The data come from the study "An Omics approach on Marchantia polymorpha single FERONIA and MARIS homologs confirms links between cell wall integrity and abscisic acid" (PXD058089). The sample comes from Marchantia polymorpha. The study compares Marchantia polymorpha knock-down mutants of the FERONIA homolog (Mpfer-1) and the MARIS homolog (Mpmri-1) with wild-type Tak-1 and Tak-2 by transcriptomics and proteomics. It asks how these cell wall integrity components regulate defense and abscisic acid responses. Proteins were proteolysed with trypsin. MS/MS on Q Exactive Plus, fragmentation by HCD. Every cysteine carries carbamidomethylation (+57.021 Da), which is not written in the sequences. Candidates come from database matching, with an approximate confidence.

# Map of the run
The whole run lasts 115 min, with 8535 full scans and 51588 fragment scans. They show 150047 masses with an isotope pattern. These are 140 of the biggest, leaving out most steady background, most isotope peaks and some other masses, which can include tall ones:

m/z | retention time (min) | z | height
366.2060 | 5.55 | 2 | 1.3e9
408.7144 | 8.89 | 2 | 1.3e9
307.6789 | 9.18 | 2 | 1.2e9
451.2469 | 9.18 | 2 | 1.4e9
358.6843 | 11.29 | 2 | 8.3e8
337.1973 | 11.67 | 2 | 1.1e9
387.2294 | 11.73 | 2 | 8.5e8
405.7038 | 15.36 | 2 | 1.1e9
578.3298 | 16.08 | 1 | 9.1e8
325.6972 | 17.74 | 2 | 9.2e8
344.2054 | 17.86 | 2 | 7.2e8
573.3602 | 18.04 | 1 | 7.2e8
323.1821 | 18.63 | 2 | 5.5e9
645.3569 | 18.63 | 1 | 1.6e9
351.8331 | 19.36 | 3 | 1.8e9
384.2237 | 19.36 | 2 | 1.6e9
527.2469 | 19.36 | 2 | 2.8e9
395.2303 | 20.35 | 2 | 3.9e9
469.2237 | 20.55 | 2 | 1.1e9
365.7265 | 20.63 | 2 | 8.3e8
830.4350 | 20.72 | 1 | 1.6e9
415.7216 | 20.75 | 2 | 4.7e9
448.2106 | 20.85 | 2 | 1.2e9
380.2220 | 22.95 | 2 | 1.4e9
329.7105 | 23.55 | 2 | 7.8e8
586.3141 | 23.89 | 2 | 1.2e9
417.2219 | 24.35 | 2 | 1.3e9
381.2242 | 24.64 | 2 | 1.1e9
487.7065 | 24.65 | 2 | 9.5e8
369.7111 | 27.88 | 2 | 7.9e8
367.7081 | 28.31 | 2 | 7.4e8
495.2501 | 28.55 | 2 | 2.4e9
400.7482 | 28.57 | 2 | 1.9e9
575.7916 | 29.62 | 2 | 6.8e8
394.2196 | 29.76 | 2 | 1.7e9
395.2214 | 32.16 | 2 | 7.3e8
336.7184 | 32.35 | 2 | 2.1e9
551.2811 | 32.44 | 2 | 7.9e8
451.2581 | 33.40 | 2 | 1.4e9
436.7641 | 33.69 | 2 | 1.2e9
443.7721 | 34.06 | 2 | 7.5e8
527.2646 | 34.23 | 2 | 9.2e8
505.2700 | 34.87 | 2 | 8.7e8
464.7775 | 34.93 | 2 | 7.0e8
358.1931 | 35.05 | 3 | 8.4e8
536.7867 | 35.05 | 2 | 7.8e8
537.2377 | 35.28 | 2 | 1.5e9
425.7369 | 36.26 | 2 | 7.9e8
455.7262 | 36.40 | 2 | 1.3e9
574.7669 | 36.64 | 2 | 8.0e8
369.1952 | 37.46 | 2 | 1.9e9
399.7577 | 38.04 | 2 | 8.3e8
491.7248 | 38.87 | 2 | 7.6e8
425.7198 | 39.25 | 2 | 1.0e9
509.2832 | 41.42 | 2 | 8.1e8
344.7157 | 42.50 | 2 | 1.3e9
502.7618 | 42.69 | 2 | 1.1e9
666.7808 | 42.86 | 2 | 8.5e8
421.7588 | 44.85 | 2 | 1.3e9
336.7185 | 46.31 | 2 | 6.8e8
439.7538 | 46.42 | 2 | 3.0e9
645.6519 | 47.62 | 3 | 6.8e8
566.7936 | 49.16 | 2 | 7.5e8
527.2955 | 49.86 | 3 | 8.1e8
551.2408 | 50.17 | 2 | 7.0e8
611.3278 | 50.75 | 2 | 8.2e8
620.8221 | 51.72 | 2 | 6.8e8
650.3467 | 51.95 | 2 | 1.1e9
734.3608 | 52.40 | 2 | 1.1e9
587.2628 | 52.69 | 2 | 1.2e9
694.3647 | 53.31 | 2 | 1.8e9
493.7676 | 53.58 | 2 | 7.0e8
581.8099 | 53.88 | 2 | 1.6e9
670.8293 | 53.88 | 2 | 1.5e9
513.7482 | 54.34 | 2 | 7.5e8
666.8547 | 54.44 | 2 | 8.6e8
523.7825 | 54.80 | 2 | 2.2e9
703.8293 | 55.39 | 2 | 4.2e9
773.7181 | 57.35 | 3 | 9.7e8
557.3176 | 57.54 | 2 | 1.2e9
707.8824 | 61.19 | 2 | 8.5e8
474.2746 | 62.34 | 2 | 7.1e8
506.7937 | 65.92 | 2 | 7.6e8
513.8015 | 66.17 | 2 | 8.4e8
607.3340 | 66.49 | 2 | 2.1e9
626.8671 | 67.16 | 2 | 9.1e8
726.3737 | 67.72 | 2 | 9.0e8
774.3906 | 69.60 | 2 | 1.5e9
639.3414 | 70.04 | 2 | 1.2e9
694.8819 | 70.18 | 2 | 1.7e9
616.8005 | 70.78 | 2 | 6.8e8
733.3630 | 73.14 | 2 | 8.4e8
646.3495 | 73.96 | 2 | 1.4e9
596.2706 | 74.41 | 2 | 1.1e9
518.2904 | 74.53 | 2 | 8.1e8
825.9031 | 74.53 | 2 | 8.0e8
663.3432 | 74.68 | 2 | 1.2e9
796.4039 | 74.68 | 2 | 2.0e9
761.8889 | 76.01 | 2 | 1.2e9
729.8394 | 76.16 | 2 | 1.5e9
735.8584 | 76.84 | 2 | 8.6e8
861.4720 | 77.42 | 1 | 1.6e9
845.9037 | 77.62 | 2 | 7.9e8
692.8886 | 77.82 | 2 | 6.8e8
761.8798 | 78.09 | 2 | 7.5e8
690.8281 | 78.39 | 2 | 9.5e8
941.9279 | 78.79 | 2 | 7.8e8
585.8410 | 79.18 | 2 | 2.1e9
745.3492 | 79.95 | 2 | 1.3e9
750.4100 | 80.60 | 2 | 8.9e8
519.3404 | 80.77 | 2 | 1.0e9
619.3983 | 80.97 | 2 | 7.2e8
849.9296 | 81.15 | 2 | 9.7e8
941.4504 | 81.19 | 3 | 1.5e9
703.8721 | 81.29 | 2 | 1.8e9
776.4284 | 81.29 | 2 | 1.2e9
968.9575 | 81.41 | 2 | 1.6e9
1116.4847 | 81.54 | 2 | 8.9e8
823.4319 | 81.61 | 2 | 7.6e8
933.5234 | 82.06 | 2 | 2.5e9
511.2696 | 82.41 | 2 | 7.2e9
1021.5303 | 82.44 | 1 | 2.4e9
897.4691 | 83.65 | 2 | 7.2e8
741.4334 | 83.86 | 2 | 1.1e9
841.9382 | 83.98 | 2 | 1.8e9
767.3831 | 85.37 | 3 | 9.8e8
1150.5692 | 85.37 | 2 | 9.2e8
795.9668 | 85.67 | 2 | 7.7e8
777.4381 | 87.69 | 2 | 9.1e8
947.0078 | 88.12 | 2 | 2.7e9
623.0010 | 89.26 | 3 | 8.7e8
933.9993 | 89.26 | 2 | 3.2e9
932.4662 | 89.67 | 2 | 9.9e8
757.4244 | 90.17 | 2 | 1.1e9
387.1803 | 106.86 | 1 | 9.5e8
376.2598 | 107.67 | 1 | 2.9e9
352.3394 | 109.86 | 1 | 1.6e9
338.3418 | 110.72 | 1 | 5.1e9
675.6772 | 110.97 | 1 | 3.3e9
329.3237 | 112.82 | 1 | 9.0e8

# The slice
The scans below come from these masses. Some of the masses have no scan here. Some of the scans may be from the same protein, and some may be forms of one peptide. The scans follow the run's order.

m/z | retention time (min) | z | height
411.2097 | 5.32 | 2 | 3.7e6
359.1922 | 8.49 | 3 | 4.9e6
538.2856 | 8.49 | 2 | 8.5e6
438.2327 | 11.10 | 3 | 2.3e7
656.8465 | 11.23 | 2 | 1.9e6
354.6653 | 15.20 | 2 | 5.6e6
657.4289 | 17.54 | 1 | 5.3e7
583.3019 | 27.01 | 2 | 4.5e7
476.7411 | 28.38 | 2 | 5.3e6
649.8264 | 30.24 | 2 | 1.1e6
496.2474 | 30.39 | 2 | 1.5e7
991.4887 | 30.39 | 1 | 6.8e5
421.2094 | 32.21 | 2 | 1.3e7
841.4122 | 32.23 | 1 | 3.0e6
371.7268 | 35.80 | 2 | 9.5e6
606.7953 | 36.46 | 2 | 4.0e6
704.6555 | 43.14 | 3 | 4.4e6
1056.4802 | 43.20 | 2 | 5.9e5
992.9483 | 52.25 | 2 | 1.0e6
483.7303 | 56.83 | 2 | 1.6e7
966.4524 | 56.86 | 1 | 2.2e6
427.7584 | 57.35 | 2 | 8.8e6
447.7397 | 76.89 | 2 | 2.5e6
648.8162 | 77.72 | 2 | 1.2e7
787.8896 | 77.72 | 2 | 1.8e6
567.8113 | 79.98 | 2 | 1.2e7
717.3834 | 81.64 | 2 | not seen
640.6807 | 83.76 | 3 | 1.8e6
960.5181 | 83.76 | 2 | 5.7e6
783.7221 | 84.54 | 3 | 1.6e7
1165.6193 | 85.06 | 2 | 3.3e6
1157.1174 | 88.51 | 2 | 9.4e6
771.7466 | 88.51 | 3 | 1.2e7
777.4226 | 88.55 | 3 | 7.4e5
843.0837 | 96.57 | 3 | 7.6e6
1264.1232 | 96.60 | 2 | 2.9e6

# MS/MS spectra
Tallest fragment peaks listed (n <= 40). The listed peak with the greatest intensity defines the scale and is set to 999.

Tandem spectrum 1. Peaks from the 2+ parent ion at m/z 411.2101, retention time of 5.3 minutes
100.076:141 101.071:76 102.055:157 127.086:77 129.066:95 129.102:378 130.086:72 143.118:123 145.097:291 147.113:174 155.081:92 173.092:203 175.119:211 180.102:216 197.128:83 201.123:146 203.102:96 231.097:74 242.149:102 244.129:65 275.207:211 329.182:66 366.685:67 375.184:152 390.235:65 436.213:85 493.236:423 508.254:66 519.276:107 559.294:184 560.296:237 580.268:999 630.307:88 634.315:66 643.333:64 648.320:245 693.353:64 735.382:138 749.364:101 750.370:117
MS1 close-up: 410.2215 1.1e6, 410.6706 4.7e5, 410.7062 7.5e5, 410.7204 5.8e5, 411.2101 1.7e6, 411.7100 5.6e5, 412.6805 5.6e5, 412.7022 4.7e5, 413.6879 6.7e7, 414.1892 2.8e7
Top hit: AGLSGSSSR (confidence 0.99)
Protein: Protein MOR1 (AXG93_4273s1120, A0A176VEP1)
Fragment matches: a2 (101.07); b2 (129.07); y1 (175.12); b3 (242.15); b4 (329.18); y8-H2O²⁺ (366.69); y4 (436.21); y5 (493.24); y6 (580.27); y7 (693.35); y8 (750.37)

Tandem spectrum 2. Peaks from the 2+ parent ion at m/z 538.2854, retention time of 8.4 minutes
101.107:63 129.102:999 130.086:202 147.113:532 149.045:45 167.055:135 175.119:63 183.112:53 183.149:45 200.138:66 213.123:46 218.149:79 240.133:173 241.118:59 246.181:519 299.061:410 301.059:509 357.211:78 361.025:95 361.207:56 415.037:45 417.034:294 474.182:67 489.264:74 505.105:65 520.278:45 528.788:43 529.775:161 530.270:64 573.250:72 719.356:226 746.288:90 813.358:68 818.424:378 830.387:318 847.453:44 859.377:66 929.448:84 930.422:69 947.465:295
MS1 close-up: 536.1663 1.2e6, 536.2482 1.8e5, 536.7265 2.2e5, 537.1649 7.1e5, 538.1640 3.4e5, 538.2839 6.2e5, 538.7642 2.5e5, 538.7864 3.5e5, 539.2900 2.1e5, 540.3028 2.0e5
Top hit: KEVTEQDVK (confidence 0.99)
Protein: 5'-3' exoribonuclease (Mp_3g08820, A0AAF6AYT9)
Fragment matches: a1 (101.11); y1-H2O (129.10); y1-NH3 (130.09); y1 (147.11); b2-H2O (240.13); b2-NH3 (241.12); y2 (246.18); b3 (357.21); y3 (361.21); int TEQD (474.18); y4 (489.26); p-NH3²⁺ (529.78); y6 (719.36); b7-NH3 (813.36); y7 (818.42); b7 (830.39); b8 (929.45); y8 (947.47)

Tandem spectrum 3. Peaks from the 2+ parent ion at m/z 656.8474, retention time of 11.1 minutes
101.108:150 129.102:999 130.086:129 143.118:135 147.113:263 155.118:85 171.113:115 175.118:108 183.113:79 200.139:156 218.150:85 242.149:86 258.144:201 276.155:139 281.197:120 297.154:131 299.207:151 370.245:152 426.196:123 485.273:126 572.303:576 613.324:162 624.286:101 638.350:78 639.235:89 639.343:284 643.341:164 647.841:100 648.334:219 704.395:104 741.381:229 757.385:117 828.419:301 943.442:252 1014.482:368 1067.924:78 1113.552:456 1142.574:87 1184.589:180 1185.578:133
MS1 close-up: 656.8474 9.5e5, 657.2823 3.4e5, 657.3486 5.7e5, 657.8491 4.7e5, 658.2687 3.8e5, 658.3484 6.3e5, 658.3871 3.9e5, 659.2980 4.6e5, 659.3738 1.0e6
Top hit: KAVADANAPAQEK (confidence 0.99)
Protein: Protein MOR1 (AXG93_4273s1120, A0A176VEP1)
Fragment matches: a1 (101.11); y1-H2O (129.10); y1-NH3 (130.09); int AV-CO (143.12); y1 (147.11); int AV (171.11); b2-NH3 (183.11); b2 (200.14); int AVA (242.15); y2-H2O (258.14); y2 (276.16); b3-H2O (281.20); int PAQ (297.15); b3 (299.21); b4 (370.25); int PAQE (426.20); b5 (485.27); y5 (572.30); y6 (643.34); p-H2O²⁺ (647.84); p-NH3²⁺ (648.33); b8 (741.38); y7 (757.39); y8 (828.42); y9 (943.44); y10 (1014.48); y11 (1113.55); y12 (1184.59)

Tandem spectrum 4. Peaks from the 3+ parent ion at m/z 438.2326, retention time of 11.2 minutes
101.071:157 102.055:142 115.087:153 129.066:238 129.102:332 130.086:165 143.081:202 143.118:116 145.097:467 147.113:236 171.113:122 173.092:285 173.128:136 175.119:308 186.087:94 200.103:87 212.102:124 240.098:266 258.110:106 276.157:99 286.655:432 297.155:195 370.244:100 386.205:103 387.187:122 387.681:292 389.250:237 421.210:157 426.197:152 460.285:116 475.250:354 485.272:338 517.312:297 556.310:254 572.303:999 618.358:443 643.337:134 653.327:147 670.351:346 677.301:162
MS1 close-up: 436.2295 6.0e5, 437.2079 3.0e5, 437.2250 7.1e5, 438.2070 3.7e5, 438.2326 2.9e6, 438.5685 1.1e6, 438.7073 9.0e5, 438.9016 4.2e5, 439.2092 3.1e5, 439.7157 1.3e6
The same neutral mass as scan 3, in a different charge state and at about the same time. The peaks in common include that scan's b4, b5, y1, y2, y5 and y6.
Top hit: KAVADANAPAQEK (confidence 0.99)
Protein: Protein MOR1 (AXG93_4273s1120, A0A176VEP1)
Fragment matches: imm Q (101.07); imm E (102.06); y1-H2O (129.10); y1-NH3 (130.09); int AV-CO (143.12); y1 (147.11); int AV (171.11); int AN (186.09); int AQ (200.10); int QE-H2O (240.10); int QE (258.11); y2 (276.16); y5²⁺ (286.66); int PAQ (297.16); b4 (370.24); y3-H2O (386.21); y3-NH3 (387.19); int PAQE (426.20); y4 (475.25); b5 (485.27); b6 (556.31); y5 (572.30); y6 (643.34); b7-NH3 (653.33); b7 (670.35)

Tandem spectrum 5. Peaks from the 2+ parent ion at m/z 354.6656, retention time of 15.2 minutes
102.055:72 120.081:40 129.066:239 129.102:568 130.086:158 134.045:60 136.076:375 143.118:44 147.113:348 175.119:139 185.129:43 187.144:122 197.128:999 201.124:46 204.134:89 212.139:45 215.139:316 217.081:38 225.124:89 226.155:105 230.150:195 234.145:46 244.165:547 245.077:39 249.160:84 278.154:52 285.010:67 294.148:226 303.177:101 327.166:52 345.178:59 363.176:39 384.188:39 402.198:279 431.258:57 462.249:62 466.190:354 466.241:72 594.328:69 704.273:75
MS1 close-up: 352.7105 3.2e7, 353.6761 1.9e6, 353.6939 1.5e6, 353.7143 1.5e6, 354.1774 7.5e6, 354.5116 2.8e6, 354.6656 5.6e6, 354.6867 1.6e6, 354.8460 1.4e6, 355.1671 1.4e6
Top hit: not identified

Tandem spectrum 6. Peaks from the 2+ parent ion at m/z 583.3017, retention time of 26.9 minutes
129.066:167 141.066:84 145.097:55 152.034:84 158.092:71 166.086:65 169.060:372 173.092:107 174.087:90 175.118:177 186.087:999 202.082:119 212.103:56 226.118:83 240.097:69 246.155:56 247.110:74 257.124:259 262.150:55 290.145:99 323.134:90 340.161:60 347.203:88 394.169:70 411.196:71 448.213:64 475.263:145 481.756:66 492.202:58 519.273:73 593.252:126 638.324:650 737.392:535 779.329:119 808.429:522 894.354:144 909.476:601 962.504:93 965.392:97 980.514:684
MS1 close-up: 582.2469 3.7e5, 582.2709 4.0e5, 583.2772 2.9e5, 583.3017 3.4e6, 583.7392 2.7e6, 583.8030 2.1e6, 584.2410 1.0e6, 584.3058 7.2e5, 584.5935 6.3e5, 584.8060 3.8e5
Top hit: GQATAVYQTAR (confidence 0.99)
Protein: Inosine-5'-monophosphate dehydrogenase (AXG93_4201s1090, A0A176WAX8)
Fragment matches: int AT-CO (145.10); a2 (158.09); b2-NH3 (169.06); int AT (173.09); y1 (175.12); b2 (186.09); b3-NH3 (240.10); y2 (246.16); b3 (257.12); b4-H2O (340.16); y3 (347.20); b5-H2O (411.20); y4 (475.26); y9-H2O²⁺ (481.76); y5 (638.32); y6 (737.39); y7 (808.43); y8 (909.48); y9-H2O (962.50); y9 (980.51)
Probably mixed in: NSADWTSDDR [z=2] - b2 (202.08); y2 (290.15); y4 (492.20); y5 (593.25); y6 (779.33); y7 (894.35); y8 (965.39)

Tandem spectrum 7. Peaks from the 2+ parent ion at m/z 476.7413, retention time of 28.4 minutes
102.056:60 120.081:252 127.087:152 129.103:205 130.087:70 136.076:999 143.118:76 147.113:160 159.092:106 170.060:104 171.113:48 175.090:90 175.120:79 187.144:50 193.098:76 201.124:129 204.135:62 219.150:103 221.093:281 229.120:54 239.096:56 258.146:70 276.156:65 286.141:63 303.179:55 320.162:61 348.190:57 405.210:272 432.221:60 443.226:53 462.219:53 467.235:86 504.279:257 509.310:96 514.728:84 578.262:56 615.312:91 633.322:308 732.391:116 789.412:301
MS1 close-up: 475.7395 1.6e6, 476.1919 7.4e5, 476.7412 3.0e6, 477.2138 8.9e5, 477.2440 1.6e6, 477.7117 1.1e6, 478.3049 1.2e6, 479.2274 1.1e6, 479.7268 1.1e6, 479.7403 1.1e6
Top hit: YGVEVGGSGK (confidence 0.99)
Protein: Protein MOR1 (AXG93_4273s1120, A0A176VEP1)
Fragment matches: imm E (102.06); y1-H2O (129.10); y1-NH3 (130.09); imm Y (136.08); y1 (147.11); a2 (193.10); int VE-CO (201.12); y2 (204.14); b2 (221.09); int VE (229.12); int GVE (286.14); b3 (320.16); y4 (348.19); y5 (405.21); y6 (504.28); y7-H2O (615.31); y7 (633.32); y8 (732.39); y9 (789.41)

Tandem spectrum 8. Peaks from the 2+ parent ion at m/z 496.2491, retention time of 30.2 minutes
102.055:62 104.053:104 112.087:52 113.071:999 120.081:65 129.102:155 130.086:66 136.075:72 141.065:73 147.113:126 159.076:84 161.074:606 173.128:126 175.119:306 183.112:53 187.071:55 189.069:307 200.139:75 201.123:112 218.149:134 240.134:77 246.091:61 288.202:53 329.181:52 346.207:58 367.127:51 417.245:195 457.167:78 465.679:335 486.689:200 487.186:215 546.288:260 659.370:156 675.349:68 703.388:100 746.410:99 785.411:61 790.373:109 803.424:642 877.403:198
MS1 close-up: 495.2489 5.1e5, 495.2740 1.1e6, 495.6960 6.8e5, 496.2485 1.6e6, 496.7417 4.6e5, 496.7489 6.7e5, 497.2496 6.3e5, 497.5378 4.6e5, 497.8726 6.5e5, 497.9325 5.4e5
Top hit: GMGSLEAQAK (confidence 0.99)
Protein: Inosine-5'-monophosphate dehydrogenase (AXG93_4201s1090, A0A176WAX8)
Fragment matches: imm E (102.06); imm M (104.05); y1-H2O (129.10); y1-NH3 (130.09); y1 (147.11); a2 (161.07); b2 (189.07); y2-H2O (200.14); y2-NH3 (201.12); y2 (218.15); b3 (246.09); y3-NH3 (329.18); y3 (346.21); y4 (417.25); y5 (546.29); y6 (659.37); y7 (746.41); y8-H2O (785.41); y8 (803.42)

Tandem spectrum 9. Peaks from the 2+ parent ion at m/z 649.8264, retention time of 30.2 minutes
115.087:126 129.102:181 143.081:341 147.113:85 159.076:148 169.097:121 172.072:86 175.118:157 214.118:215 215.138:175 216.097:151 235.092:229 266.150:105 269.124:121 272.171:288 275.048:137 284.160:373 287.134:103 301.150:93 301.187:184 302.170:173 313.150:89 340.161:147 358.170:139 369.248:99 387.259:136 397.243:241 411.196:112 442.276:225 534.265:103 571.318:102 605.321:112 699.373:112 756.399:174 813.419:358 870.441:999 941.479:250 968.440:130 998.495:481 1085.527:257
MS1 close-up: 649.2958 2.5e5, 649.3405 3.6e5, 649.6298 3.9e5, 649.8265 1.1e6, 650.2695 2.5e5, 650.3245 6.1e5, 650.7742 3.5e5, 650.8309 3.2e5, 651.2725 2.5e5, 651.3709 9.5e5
Top hit: AAASGAGGGGAEGLPR (confidence 0.99)
Protein: Protein MOR1 (AXG93_4273s1120, A0A176VEP1)
Fragment matches: a2 (115.09); b2 (143.08); int AS (159.08); int GGG (172.07); y1 (175.12); b3 (214.12); int ASG (216.10); y2 (272.17); int AASG (287.13); b4 (301.15); b5-H2O (340.16); b5 (358.17); b6-H2O (411.20); y4 (442.28); y13-H2O²⁺ (534.27); y5 (571.32); y7 (699.37); y8 (756.40); y9 (813.42); y10 (870.44); y11 (941.48); y12 (998.50); y13 (1085.53)

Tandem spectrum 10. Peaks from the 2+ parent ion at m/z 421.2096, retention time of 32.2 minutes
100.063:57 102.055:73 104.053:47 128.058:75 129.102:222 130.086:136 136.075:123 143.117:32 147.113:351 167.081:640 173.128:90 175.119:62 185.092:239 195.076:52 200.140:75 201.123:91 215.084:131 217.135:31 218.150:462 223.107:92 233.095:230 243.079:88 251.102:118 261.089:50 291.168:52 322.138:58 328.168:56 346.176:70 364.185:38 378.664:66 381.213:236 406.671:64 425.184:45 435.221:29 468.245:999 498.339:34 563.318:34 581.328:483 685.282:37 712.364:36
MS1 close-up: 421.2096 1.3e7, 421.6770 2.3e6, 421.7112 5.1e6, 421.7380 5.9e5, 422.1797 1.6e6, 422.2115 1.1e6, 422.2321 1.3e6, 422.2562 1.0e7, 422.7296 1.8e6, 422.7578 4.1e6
Top hit: EMISYAK (confidence 0.99)
Protein: Inosine-5'-monophosphate dehydrogenase (AXG93_4201s1090, A0A176WAX8)
Fragment matches: a1 (102.06); imm M (104.05); y1-H2O (129.10); y1-NH3 (130.09); imm Y (136.08); y1 (147.11); y2-H2O (200.14); y2-NH3 (201.12); y2 (218.15); int SY-CO (223.11); a2 (233.10); b2-H2O (243.08); int SY (251.10); b2 (261.09); y5²⁺ (291.17); int SYA (322.14); a3 (346.18); y3-NH3 (364.19); y3 (381.21); int ISYA (435.22); y4 (468.25); y5-H2O (563.32); y5 (581.33); y6 (712.36)

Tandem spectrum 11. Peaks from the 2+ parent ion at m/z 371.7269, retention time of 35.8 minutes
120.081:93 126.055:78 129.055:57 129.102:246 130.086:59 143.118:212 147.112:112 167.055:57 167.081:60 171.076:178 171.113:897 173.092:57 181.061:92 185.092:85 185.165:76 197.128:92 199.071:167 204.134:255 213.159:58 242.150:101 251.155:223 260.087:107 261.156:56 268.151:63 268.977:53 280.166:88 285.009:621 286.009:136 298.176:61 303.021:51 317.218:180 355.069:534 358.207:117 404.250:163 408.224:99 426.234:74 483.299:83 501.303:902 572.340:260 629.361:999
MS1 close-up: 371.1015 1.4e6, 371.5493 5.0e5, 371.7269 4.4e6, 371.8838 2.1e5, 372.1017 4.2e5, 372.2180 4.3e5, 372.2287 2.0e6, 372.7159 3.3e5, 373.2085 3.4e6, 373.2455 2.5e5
Top hit: LGAPSLGK (confidence 0.99)
Protein: Inosine-5'-monophosphate dehydrogenase (AXG93_4201s1090, A0A176WAX8)
Fragment matches: y1-H2O (129.10); y1-NH3 (130.09); a2 (143.12); y1 (147.11); int PS-H2O (167.08); b2 (171.11); int PS (185.09); y2 (204.13); b3 (242.15); y5²⁺ (251.16); int PSL-H2O (280.17); int PSL (298.18); y3 (317.22); y4 (404.25); b5-H2O (408.22); b5 (426.23); y5 (501.30); y6 (572.34); y7 (629.36)

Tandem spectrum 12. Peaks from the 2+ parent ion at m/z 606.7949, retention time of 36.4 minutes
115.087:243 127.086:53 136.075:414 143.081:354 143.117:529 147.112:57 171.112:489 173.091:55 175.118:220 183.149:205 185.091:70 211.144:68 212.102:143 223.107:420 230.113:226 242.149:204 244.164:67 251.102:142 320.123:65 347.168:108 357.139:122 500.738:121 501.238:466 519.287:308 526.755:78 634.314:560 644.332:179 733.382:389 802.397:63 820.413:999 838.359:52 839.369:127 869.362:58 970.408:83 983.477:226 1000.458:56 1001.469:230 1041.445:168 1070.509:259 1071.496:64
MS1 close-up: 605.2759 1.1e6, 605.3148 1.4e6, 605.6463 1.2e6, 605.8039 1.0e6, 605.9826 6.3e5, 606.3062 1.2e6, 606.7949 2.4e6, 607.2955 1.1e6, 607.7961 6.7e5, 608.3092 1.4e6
Top hit: AASYSVDSSAVR (confidence 0.99)
Protein: Protein MOR1 (AXG93_4273s1120, A0A176VEP1)
Fragment matches: a2 (115.09); imm Y (136.08); b2 (143.08); int AV-CO (143.12); int AV (171.11); y1 (175.12); b3-H2O (212.10); int SY-CO (223.11); b3 (230.11); int SY (251.10); y5 (519.29); y10-H2O²⁺ (526.76); y6 (634.31); y7 (733.38); y8-H2O (802.40); y8 (820.41); y9 (983.48); y10 (1070.51)

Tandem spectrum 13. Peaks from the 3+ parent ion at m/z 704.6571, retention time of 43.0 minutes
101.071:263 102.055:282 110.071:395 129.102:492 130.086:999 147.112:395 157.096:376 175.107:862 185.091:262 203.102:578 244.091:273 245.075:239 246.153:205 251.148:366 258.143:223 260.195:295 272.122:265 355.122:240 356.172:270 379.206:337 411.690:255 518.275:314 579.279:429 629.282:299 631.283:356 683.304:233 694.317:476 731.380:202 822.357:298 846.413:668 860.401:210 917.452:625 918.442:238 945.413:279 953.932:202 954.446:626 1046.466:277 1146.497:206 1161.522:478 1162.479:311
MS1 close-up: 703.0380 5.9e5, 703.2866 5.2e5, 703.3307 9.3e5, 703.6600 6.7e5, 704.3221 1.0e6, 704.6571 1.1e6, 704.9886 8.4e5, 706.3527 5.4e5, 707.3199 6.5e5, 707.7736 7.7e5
Top hit: IHQAEDQQDEADNVEELK isolated at M+1 (confidence 0.99)
Protein: 5'-3' exoribonuclease (Mp_3g08820, A0AAF6AYT9)
Fragment matches: imm Q (101.07); imm E (102.06); imm H (110.07); y1-H2O (129.10); y1-NH3 (130.09); y1 (147.11); int DQ (244.09); int ED (245.08); b2 (251.15); y2 (260.20); b3 (379.21); b7²⁺ (411.69); y4 (518.28); b5 (579.28); b6 (694.32); y6 (731.38); y14-H2O²⁺ (822.36); y7 (846.41); y8 (917.45); y10 (1161.52)

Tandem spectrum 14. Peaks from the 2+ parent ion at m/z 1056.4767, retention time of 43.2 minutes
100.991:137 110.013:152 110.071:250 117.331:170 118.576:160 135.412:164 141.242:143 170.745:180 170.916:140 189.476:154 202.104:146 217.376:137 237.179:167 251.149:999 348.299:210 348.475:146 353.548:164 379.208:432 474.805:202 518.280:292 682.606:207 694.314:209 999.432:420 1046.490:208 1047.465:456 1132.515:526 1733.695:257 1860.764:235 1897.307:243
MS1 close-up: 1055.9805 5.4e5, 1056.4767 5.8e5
Top hit: IHQAEDQQDEADNVEELK isolated at M+1 (confidence 0.85)
Protein: 5'-3' exoribonuclease (Mp_3g08820, A0AAF6AYT9)
Fragment matches: imm H (110.07); b2 (251.15); b3 (379.21); y4 (518.28); b6 (694.31); y17²⁺ (999.43); y9 (1046.49); p-NH3²⁺ (1047.47)

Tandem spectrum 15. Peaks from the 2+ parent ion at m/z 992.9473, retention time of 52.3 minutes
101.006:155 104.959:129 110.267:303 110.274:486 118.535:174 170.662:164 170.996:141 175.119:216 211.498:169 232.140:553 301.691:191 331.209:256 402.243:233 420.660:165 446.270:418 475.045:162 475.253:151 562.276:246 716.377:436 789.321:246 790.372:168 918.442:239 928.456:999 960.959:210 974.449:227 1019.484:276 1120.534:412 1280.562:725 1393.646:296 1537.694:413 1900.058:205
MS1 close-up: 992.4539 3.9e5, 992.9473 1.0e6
Top hit: VGM(ox)GSGSICTTQEVCAVGR (confidence 0.99)
Protein: Inosine-5'-monophosphate dehydrogenase (AXG93_4201s1090, A0A176WAX8)
Fragment matches: y1 (175.12); y2 (232.14); y3 (331.21); y4 (402.24); y5 (562.28); y7 (790.37); y8 (918.44); y9 (1019.48); y10 (1120.53); y11 (1280.56); y12 (1393.65); y14 (1537.69)

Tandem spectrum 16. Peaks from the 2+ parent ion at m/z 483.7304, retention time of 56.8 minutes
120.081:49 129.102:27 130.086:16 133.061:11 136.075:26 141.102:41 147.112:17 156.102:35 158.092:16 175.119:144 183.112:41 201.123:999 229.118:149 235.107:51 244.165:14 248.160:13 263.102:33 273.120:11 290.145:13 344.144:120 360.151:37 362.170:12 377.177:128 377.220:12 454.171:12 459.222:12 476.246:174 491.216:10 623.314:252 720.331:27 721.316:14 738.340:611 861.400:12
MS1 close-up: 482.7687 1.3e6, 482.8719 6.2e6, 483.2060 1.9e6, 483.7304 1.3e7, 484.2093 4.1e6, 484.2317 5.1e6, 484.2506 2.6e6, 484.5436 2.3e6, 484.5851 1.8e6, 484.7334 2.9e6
Top hit: DIDFVSDR (confidence 0.99)
Protein: Inosine-5'-monophosphate dehydrogenase (AXG93_4201s1090, A0A176WAX8)
Fragment matches: imm F (120.08); y1-NH3 (158.09); y1 (175.12); a2 (201.12); b2 (229.12); int DF-CO (235.11); int DF (263.10); y2-NH3 (273.12); y2 (290.15); b3 (344.14); y3-NH3 (360.15); int DFV (362.17); y3 (377.18); y4-NH3 (459.22); y4 (476.25); b4 (491.22); y5 (623.31); y6-H2O (720.33); y6-NH3 (721.32); y6 (738.34)

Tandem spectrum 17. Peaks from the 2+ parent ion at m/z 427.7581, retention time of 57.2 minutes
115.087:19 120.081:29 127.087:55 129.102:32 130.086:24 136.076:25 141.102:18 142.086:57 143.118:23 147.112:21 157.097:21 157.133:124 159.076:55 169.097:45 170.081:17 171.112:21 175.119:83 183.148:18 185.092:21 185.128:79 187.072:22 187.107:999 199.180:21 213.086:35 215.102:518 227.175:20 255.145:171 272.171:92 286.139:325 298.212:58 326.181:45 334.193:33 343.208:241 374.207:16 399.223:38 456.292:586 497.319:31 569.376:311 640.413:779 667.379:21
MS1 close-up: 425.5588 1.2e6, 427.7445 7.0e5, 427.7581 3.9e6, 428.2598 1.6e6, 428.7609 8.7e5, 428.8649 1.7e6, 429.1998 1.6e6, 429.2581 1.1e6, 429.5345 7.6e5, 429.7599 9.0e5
Top hit: DVALLAPR (confidence 0.99)
Protein: CP-type G domain-containing protein (Mp_1g10240, A0AAF6ANK2)
Fragment matches: int AP-CO (141.10); int VA-CO (143.12); int AL-CO (157.13); int AP (169.10); int VA (171.11); y1 (175.12); int AL (185.13); a2 (187.11); int LL-CO (199.18); b2 (215.10); int LL (227.18); y2-NH3 (255.15); y2 (272.17); b3 (286.14); int ALL (298.21); y3-NH3 (326.18); y3 (343.21); b4 (399.22); y4 (456.29); y5 (569.38); y6 (640.41)

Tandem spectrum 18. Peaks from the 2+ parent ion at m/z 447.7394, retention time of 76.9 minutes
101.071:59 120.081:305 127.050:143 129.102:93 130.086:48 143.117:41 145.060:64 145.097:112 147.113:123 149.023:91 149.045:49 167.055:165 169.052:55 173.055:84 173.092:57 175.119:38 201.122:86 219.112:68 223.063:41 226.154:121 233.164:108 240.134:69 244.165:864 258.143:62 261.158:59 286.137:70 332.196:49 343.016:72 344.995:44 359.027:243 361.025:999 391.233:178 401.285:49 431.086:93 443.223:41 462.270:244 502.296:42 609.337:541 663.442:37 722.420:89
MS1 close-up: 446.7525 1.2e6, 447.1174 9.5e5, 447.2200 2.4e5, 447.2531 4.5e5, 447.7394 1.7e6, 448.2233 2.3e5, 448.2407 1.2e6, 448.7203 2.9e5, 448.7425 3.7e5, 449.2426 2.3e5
Top hit: GDIFAFPK (confidence 0.99)
Protein: Germin-like protein (AXG93_2931s1030, A0A176VWY8)
Fragment matches: imm F (120.08); y1-H2O (129.10); y1-NH3 (130.09); a2 (145.06); y1 (147.11); b2 (173.06); int FA (219.11); y2-H2O (226.15); int IF-CO (233.16); y2 (244.17); a3 (258.14); int IF (261.16); b3 (286.14); int IFA (332.20); y3 (391.23); y4 (462.27); y5 (609.34); y6 (722.42)

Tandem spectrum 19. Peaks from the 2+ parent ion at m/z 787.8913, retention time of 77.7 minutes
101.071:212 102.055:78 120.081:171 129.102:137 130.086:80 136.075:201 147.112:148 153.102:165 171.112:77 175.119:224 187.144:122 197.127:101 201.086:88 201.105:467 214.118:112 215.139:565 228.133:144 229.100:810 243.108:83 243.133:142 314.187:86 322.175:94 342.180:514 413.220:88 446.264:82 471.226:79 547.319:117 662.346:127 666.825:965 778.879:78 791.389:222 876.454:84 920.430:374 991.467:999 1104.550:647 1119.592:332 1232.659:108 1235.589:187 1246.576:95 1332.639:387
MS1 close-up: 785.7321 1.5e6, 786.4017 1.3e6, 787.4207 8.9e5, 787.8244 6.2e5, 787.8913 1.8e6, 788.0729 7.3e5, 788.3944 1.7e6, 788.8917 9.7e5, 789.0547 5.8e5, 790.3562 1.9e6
Top hit: EIPMIAEEDTTGLR (confidence 0.99)
Protein: 3'(2'),5'-bisphosphate nucleotidase (Mp_7g09460, A0AAF6BXS5)
Fragment matches: a1 (102.06); int GL (171.11); y1 (175.12); int AE (201.09); int PM-CO (201.11); a2 (215.14); int PM (229.10); b2 (243.13); b3-H2O (322.18); int PMIA (413.22); b4 (471.23); y5 (547.32); y6 (662.35); y12²⁺ (666.83); p-H2O²⁺ (778.88); y7 (791.39); y8 (920.43); y9 (991.47); y10 (1104.55); y11 (1235.59); y12 (1332.64)

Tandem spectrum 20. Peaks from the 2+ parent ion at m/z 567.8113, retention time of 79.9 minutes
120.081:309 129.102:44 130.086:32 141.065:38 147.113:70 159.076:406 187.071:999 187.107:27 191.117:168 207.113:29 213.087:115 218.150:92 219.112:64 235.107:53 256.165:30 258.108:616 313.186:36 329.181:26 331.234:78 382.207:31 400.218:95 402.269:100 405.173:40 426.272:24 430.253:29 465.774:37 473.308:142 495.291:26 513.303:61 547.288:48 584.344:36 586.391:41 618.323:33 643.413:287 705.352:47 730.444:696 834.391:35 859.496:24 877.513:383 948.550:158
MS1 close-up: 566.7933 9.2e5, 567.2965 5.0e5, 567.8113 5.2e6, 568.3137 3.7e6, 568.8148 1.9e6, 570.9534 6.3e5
Top hit: DAAFSGIAALAK (confidence 0.99)
Protein: Protein MOR1 (AXG93_4273s1120, A0A176VEP1)
Fragment matches: imm F (120.08); y1-H2O (129.10); y1-NH3 (130.09); y1 (147.11); a2 (159.08); b2 (187.07); int AF-CO (191.12); int FS-CO (207.11); y2 (218.15); int AF (219.11); int FS (235.11); int IAA (256.17); b3 (258.11); int GIAA (313.19); int SGIA (329.18); y3 (331.23); y4 (402.27); b4 (405.17); y9-H2O²⁺ (430.25); y10-H2O²⁺ (465.77); y5 (473.31); y6 (586.39); y7 (643.41); y8 (730.44); y9-H2O (859.50); y9 (877.51); y10 (948.55)

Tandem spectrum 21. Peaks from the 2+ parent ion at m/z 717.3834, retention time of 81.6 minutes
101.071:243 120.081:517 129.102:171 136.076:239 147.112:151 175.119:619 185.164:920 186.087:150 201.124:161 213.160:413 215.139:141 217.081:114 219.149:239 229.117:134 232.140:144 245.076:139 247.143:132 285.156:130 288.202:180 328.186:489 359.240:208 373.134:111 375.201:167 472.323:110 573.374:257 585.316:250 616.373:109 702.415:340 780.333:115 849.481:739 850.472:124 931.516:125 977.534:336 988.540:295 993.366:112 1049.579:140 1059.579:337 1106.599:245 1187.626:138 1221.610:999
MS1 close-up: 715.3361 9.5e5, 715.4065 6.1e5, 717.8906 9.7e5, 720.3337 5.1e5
Top hit: VLDEQFETLALR (confidence 0.99)
Protein: Protein LTV1 homolog (AXG93_1865s1110, A0A176WH87)
Fragment matches: imm Q (101.07); imm F (120.08); y1 (175.12); a2 (185.16); int LD-CO (201.12); b2 (213.16); int TL (215.14); int DE-CO (217.08); int LD (229.12); int DE (245.08); y2 (288.20); b3 (328.19); y3 (359.24); int DEQ (373.13); y4 (472.32); y5 (573.37); y6 (702.42); y7 (849.48); y8 (977.53); y10 (1221.61)
Probably mixed in: FVQAGSEVSALLGR [z=2] - y2 (232.14); b2 (247.14); b3 (375.20); y6 (616.37); y9 (931.52); y10 (988.54); y11 (1059.58)

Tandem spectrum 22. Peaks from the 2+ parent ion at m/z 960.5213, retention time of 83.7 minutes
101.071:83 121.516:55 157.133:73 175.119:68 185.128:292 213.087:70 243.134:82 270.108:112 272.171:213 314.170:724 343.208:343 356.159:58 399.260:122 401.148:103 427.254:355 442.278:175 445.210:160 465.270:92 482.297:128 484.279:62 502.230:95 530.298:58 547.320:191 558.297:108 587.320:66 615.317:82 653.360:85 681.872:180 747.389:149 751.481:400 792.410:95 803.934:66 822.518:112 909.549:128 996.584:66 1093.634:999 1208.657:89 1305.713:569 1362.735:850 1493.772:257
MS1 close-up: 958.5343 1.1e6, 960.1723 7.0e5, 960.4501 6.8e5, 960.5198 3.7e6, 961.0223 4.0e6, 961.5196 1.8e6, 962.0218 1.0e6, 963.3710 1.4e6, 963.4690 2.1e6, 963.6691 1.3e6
Top hit: LAELMGPDPSSAPLVVAPR (confidence 0.99)
Protein: Protein MOR1 (AXG93_4273s1120, A0A176VEP1)
Fragment matches: a2 (157.13); y1 (175.12); b2 (185.13); int PD (213.09); int EL (243.13); int GPD (270.11); y2 (272.17); b3 (314.17); y3 (343.21); a4 (399.26); int MGPD (401.15); b4 (427.25); y4 (442.28); int AELM (445.21); a5 (530.30); y11²⁺ (547.32); b5 (558.30); a6 (587.32); b6 (615.32); y13²⁺ (653.36); y14²⁺ (681.87); y15²⁺ (747.39); y7 (751.48); y16²⁺ (803.93); y8 (822.52); y9 (909.55); y10 (996.58); y11 (1093.63); y12 (1208.66); y13 (1305.71); y14 (1362.74); y15 (1493.77)

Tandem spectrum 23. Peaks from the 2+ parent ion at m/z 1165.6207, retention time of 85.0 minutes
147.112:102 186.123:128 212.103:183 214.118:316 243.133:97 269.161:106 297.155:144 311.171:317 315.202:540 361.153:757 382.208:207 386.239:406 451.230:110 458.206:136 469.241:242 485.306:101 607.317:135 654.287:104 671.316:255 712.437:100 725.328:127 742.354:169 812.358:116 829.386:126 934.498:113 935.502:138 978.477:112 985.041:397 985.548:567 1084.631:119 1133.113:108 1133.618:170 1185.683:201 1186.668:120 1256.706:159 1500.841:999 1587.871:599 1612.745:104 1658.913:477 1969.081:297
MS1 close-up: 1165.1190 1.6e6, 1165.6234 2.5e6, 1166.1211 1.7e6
Top hit: NVM(ox)PNVASPFATVTTANLVAPAK isolated at M+1 (confidence 0.99)
Protein: Germin-like protein (AXG93_2931s1030, A0A176VWY8)
Fragment matches: y1 (147.11); a2 (186.12); int PN (212.10); b2 (214.12); b3-CH4SO (297.16); int PNV (311.17); y3 (315.20); b3 (361.15); int PNVA (382.21); y4 (386.24); b4 (458.21); int PNVAS (469.24); y5 (485.31); b6-CH4SO (607.32); b6-NH3 (654.29); b6 (671.32); y7 (712.44); b7-NH3 (725.33); b7 (742.35); b8-NH3 (812.36); b8 (829.39); y20²⁺ (985.04); y20²⁺ M+1 (985.55); y11 (1084.63); p-CH4SO²⁺ (1133.11); p-CH4SO²⁺ M+1 (1133.62); y12 (1185.68); y15 (1500.84); y16 (1587.87); y17 (1658.91); y20 (1969.08)

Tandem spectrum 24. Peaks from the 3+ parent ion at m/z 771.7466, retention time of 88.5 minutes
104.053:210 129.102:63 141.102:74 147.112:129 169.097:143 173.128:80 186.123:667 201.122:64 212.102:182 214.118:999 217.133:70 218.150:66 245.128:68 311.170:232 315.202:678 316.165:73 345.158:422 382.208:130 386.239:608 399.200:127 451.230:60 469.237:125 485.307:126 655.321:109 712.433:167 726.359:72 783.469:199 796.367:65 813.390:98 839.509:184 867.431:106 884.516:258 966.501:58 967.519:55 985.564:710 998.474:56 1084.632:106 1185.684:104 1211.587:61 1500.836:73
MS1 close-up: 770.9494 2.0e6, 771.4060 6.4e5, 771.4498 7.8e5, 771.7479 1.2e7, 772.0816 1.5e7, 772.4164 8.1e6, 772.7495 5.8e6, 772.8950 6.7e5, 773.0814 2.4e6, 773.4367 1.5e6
Top hit: NVMPNVASPFATVTTANLVAPAK (confidence 0.99)
Protein: Germin-like protein (AXG93_2931s1030, A0A176VWY8)
Fragment matches: imm M (104.05); y1-H2O (129.10); int AP-CO (141.10); y1 (147.11); int AP (169.10); a2 (186.12); y2-NH3 (201.12); int PN (212.10); b2 (214.12); int PF-CO (217.13); y2 (218.15); int PF (245.13); int PNV (311.17); y3 (315.20); int PFA (316.17); b3 (345.16); int PNVA (382.21); y4 (386.24); int PNVAS (469.24); y5 (485.31); b6 (655.32); y7 (712.43); b7 (726.36); y8 (783.47); b8-NH3 (796.37); b8 (813.39); y9 (884.52); y10 (985.56); y11 (1084.63); y12 (1185.68); b12-H2O (1211.59); y15 (1500.84)

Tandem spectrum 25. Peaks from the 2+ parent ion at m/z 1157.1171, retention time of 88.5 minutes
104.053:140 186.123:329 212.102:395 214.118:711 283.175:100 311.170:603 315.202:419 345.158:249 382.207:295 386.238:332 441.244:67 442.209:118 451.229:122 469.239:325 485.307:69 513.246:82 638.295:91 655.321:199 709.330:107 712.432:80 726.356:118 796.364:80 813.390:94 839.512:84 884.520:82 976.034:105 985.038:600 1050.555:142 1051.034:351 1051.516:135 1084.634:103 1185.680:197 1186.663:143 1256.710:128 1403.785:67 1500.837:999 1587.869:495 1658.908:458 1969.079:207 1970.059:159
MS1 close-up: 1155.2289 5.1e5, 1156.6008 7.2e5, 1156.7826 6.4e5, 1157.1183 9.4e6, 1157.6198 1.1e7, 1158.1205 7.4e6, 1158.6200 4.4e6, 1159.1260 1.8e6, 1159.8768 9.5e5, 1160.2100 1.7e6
The same neutral mass as scan 24, in a different charge state and at about the same time. Recurring here: that scan's y3, y4, y5, y7, y9, y11, y12 and y15.
Top hit: NVMPNVASPFATVTTANLVAPAK (confidence 0.99)
Protein: Germin-like protein (AXG93_2931s1030, A0A176VWY8)
Fragment matches: imm M (104.05); a2 (186.12); int PN (212.10); b2 (214.12); int PNV (311.17); y3 (315.20); b3 (345.16); int PNVA (382.21); y4 (386.24); b4 (442.21); int PNVAS (469.24); y5 (485.31); b6-NH3 (638.30); b6 (655.32); b7-NH3 (709.33); y7 (712.43); b7 (726.36); b8-NH3 (796.36); b8 (813.39); y9 (884.52); y20-H2O²⁺ (976.03); y20²⁺ (985.04); y21²⁺ (1050.56); y11 (1084.63); y12 (1185.68); y13 (1256.71); y14 (1403.79); y15 (1500.84); y16 (1587.87); y17 (1658.91); y20 (1969.08)

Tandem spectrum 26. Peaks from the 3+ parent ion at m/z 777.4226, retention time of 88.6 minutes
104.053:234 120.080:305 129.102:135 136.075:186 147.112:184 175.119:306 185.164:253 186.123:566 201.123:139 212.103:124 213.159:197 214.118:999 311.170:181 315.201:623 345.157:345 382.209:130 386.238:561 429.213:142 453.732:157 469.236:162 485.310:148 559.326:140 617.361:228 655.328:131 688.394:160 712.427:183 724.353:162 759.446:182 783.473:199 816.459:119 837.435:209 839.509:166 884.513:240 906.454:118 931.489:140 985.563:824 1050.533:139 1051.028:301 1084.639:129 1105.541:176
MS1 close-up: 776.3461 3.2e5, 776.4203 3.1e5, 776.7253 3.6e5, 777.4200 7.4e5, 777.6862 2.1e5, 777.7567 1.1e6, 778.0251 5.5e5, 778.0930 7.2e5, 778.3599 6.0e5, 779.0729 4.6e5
Top hit: NVMPNVASP(ox)FATVTTANLVAPAK isolated at M+1 (confidence 0.70); else NVMP(ox)NVASPFATVTTANLVAPAK isolated at M+1 (confidence 0.10); else NVM(ox)PNVASPFATVTTANLVAPAK isolated at M+1 (confidence 0.05)
Positional isomers that this scan does not fully resolve.
Protein: Germin-like protein (AXG93_2931s1030, A0A176VWY8)
Fragment matches (first sequence): imm M (104.05); imm F (120.08); y1-H2O (129.10); y1 (147.11); int LV-CO (185.16); a2 (186.12); y2-NH3 (201.12); int PN (212.10); int LV (213.16); b2 (214.12); int PNV (311.17); y3 (315.20); b3 (345.16); int PNVA (382.21); y4 (386.24); int PNVAS (469.24); y5 (485.31); b6 (655.33); y7 (712.43); y8 (783.47); y9 (884.51); y10 (985.56); y11 (1084.64)

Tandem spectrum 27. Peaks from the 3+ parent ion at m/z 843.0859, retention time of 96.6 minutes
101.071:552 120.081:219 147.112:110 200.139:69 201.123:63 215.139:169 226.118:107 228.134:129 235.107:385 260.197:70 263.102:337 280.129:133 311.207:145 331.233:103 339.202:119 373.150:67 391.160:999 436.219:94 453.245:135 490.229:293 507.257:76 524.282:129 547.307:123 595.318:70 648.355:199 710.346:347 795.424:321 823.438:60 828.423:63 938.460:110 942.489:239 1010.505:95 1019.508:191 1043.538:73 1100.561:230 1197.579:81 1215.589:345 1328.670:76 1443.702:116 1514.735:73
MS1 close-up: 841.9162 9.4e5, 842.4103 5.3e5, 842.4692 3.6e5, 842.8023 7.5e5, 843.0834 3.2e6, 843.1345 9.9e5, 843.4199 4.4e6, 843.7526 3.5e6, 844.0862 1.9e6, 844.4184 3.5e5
Top hit: DFQVPAGINAADIDGTFFTSEALK (confidence 0.99)
Protein: Germin-like protein (AXG93_2931s1030, A0A176VWY8)
Fragment matches: imm Q (101.07); imm F (120.08); y1 (147.11); int QV-CO (200.14); int PAG (226.12); int QV (228.13); a2 (235.11); y2 (260.20); b2 (263.10); y3 (331.23); int PAGI (339.20); b3-H2O (373.15); b3 (391.16); int PAGIN (453.25); b4 (490.23); int PAGINA (524.28); y5 (547.31); y6 (648.36); y7 (795.42); b8 (828.42); y8 (942.49); y20-H2O²⁺ (1010.51); y20²⁺ (1019.51); y9 (1043.54); y10 (1100.56); y11-H2O (1197.58); y11 (1215.59); y12 (1328.67); y13 (1443.70); y14 (1514.74)

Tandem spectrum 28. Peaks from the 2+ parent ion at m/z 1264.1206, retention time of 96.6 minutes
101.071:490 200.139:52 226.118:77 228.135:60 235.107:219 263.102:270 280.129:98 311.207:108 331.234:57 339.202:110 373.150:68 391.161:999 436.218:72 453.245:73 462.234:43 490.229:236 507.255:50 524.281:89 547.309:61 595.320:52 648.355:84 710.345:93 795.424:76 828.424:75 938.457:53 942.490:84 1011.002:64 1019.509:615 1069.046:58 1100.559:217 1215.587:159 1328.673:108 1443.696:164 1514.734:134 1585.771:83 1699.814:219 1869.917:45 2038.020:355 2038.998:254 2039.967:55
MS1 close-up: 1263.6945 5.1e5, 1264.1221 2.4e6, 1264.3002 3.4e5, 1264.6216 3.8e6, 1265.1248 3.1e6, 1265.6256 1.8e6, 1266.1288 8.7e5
The same neutral mass as scan 27, at another charge and at about the same time. Shared peaks include scan 27's y7, y8, y10, y11, y12, y13, y14 and y20²⁺.
Top hit: DFQVPAGINAADIDGTFFTSEALK (confidence 0.99)
Protein: Germin-like protein (AXG93_2931s1030, A0A176VWY8)
Fragment matches: imm Q (101.07); int QV-CO (200.14); int PAG (226.12); int QV (228.14); a2 (235.11); b2 (263.10); y3 (331.23); int PAGI (339.20); b3-H2O (373.15); b3 (391.16); int PAGIN (453.25); a4 (462.23); b4 (490.23); int PAGINA (524.28); y5 (547.31); y6 (648.36); y7 (795.42); b8 (828.42); y8 (942.49); y20-NH3²⁺ (1011.00); y20²⁺ (1019.51); y21²⁺ (1069.05); y10 (1100.56); y11 (1215.59); y12 (1328.67); y13 (1443.70); y14 (1514.73); y16 (1699.81); y18 (1869.92); y20 (2038.02)

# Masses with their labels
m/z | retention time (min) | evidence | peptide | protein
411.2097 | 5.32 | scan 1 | AGLSGSSSR | Protein MOR1 (A0A176VEP1)
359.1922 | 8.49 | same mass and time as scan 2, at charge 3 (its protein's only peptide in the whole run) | KEVTEQDVK | 5'-3' exoribonuclease (A0AAF6AYT9) (rests on one peptide)
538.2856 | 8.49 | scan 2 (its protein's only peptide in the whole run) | KEVTEQDVK | 5'-3' exoribonuclease (A0AAF6AYT9) (rests on one peptide)
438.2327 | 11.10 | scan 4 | KAVADANAPAQEK | Protein MOR1 (A0A176VEP1)
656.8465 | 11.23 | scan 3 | KAVADANAPAQEK | Protein MOR1 (A0A176VEP1)
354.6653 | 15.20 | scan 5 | not assigned | -
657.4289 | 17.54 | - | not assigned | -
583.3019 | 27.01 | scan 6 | GQATAVYQTAR | Inosine-5'-monophosphate dehydrogenase (A0A176WAX8)
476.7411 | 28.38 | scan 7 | YGVEVGGSGK | Protein MOR1 (A0A176VEP1)
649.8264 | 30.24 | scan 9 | AAASGAGGGGAEGLPR | Protein MOR1 (A0A176VEP1)
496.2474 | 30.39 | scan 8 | GMGSLEAQAK | Inosine-5'-monophosphate dehydrogenase (A0A176WAX8)
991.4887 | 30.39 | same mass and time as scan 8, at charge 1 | GMGSLEAQAK | Inosine-5'-monophosphate dehydrogenase (A0A176WAX8)
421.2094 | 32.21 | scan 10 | EMISYAK | Inosine-5'-monophosphate dehydrogenase (A0A176WAX8)
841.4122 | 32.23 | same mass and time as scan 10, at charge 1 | EMISYAK | Inosine-5'-monophosphate dehydrogenase (A0A176WAX8)
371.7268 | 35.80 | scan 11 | LGAPSLGK | Inosine-5'-monophosphate dehydrogenase (A0A176WAX8)
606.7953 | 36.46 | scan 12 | AASYSVDSSAVR | Protein MOR1 (A0A176VEP1)
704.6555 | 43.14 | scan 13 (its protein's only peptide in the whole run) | IHQAEDQQDEADNVEELK isolated at M+1 | 5'-3' exoribonuclease (A0AAF6AYT9) (rests on one peptide)
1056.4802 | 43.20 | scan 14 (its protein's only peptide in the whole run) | IHQAEDQQDEADNVEELK isolated at M+1 | 5'-3' exoribonuclease (A0AAF6AYT9) (rests on one peptide)
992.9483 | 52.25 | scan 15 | VGM(ox)GSGSICTTQEVCAVGR | Inosine-5'-monophosphate dehydrogenase (A0A176WAX8)
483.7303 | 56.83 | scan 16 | DIDFVSDR | Inosine-5'-monophosphate dehydrogenase (A0A176WAX8)
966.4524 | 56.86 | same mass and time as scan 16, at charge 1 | DIDFVSDR | Inosine-5'-monophosphate dehydrogenase (A0A176WAX8)
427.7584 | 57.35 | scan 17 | DVALLAPR | CP-type G domain-containing protein (A0AAF6ANK2)
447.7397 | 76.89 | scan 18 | GDIFAFPK | Germin-like protein (A0A176VWY8)
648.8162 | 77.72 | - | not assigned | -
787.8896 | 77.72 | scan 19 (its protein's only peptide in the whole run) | EIPMIAEEDTTGLR | 3'(2'),5'-bisphosphate nucleotidase (A0AAF6BXS5) (rests on one peptide)
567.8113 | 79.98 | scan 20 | DAAFSGIAALAK | Protein MOR1 (A0A176VEP1)
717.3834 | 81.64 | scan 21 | VLDEQFETLALR | Protein LTV1 homolog (A0A176WH87)
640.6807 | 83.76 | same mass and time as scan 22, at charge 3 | LAELMGPDPSSAPLVVAPR | Protein MOR1 (A0A176VEP1)
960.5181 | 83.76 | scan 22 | LAELMGPDPSSAPLVVAPR | Protein MOR1 (A0A176VEP1)
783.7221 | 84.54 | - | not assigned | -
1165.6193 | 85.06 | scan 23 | NVM(ox)PNVASPFATVTTANLVAPAK isolated at M+1 | Germin-like protein (A0A176VWY8)
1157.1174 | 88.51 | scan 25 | NVMPNVASPFATVTTANLVAPAK | Germin-like protein (A0A176VWY8)
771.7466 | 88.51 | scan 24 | NVMPNVASPFATVTTANLVAPAK | Germin-like protein (A0A176VWY8)
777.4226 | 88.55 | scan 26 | NVMPNVASP(ox)FATVTTANLVAPAK isolated at M+1 (site uncertain) | Germin-like protein (A0A176VWY8)
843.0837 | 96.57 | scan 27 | DFQVPAGINAADIDGTFFTSEALK | Germin-like protein (A0A176VWY8)
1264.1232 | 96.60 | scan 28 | DFQVPAGINAADIDGTFFTSEALK | Germin-like protein (A0A176VWY8)

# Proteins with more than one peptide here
- Scans 1, 3, 4, 7, 9, 12, 20 and 22: 7 peptides of Protein MOR1 (AXG93_4273s1120, A0A176VEP1). These scans cover residues 244-256, 646-657, 679-697, 1015-1030, 1509-1518, 1709-1717 and 2072-2083 of its 2195 residues.
- Scans 2, 13 and 14: 2 peptides of 5'-3' exoribonuclease (Mp_3g08820, A0AAF6AYT9). These scans cover residues 411-428 and 727-735 of its 985 residues.
- Scans 6, 8, 10, 11, 15 and 16: 6 peptides of Inosine-5'-monophosphate dehydrogenase (AXG93_4201s1090, A0A176WAX8). These scans cover residues 158-165, 228-235, 280-286, 318-347 and 408-417 of its 507 residues.
- Scans 18, 23, 24, 25, 26, 27 and 28: 3 peptides of Germin-like protein (AXG93_2931s1030, A0A176VWY8). These scans cover residues 28-74 and 136-143 of its 209 residues.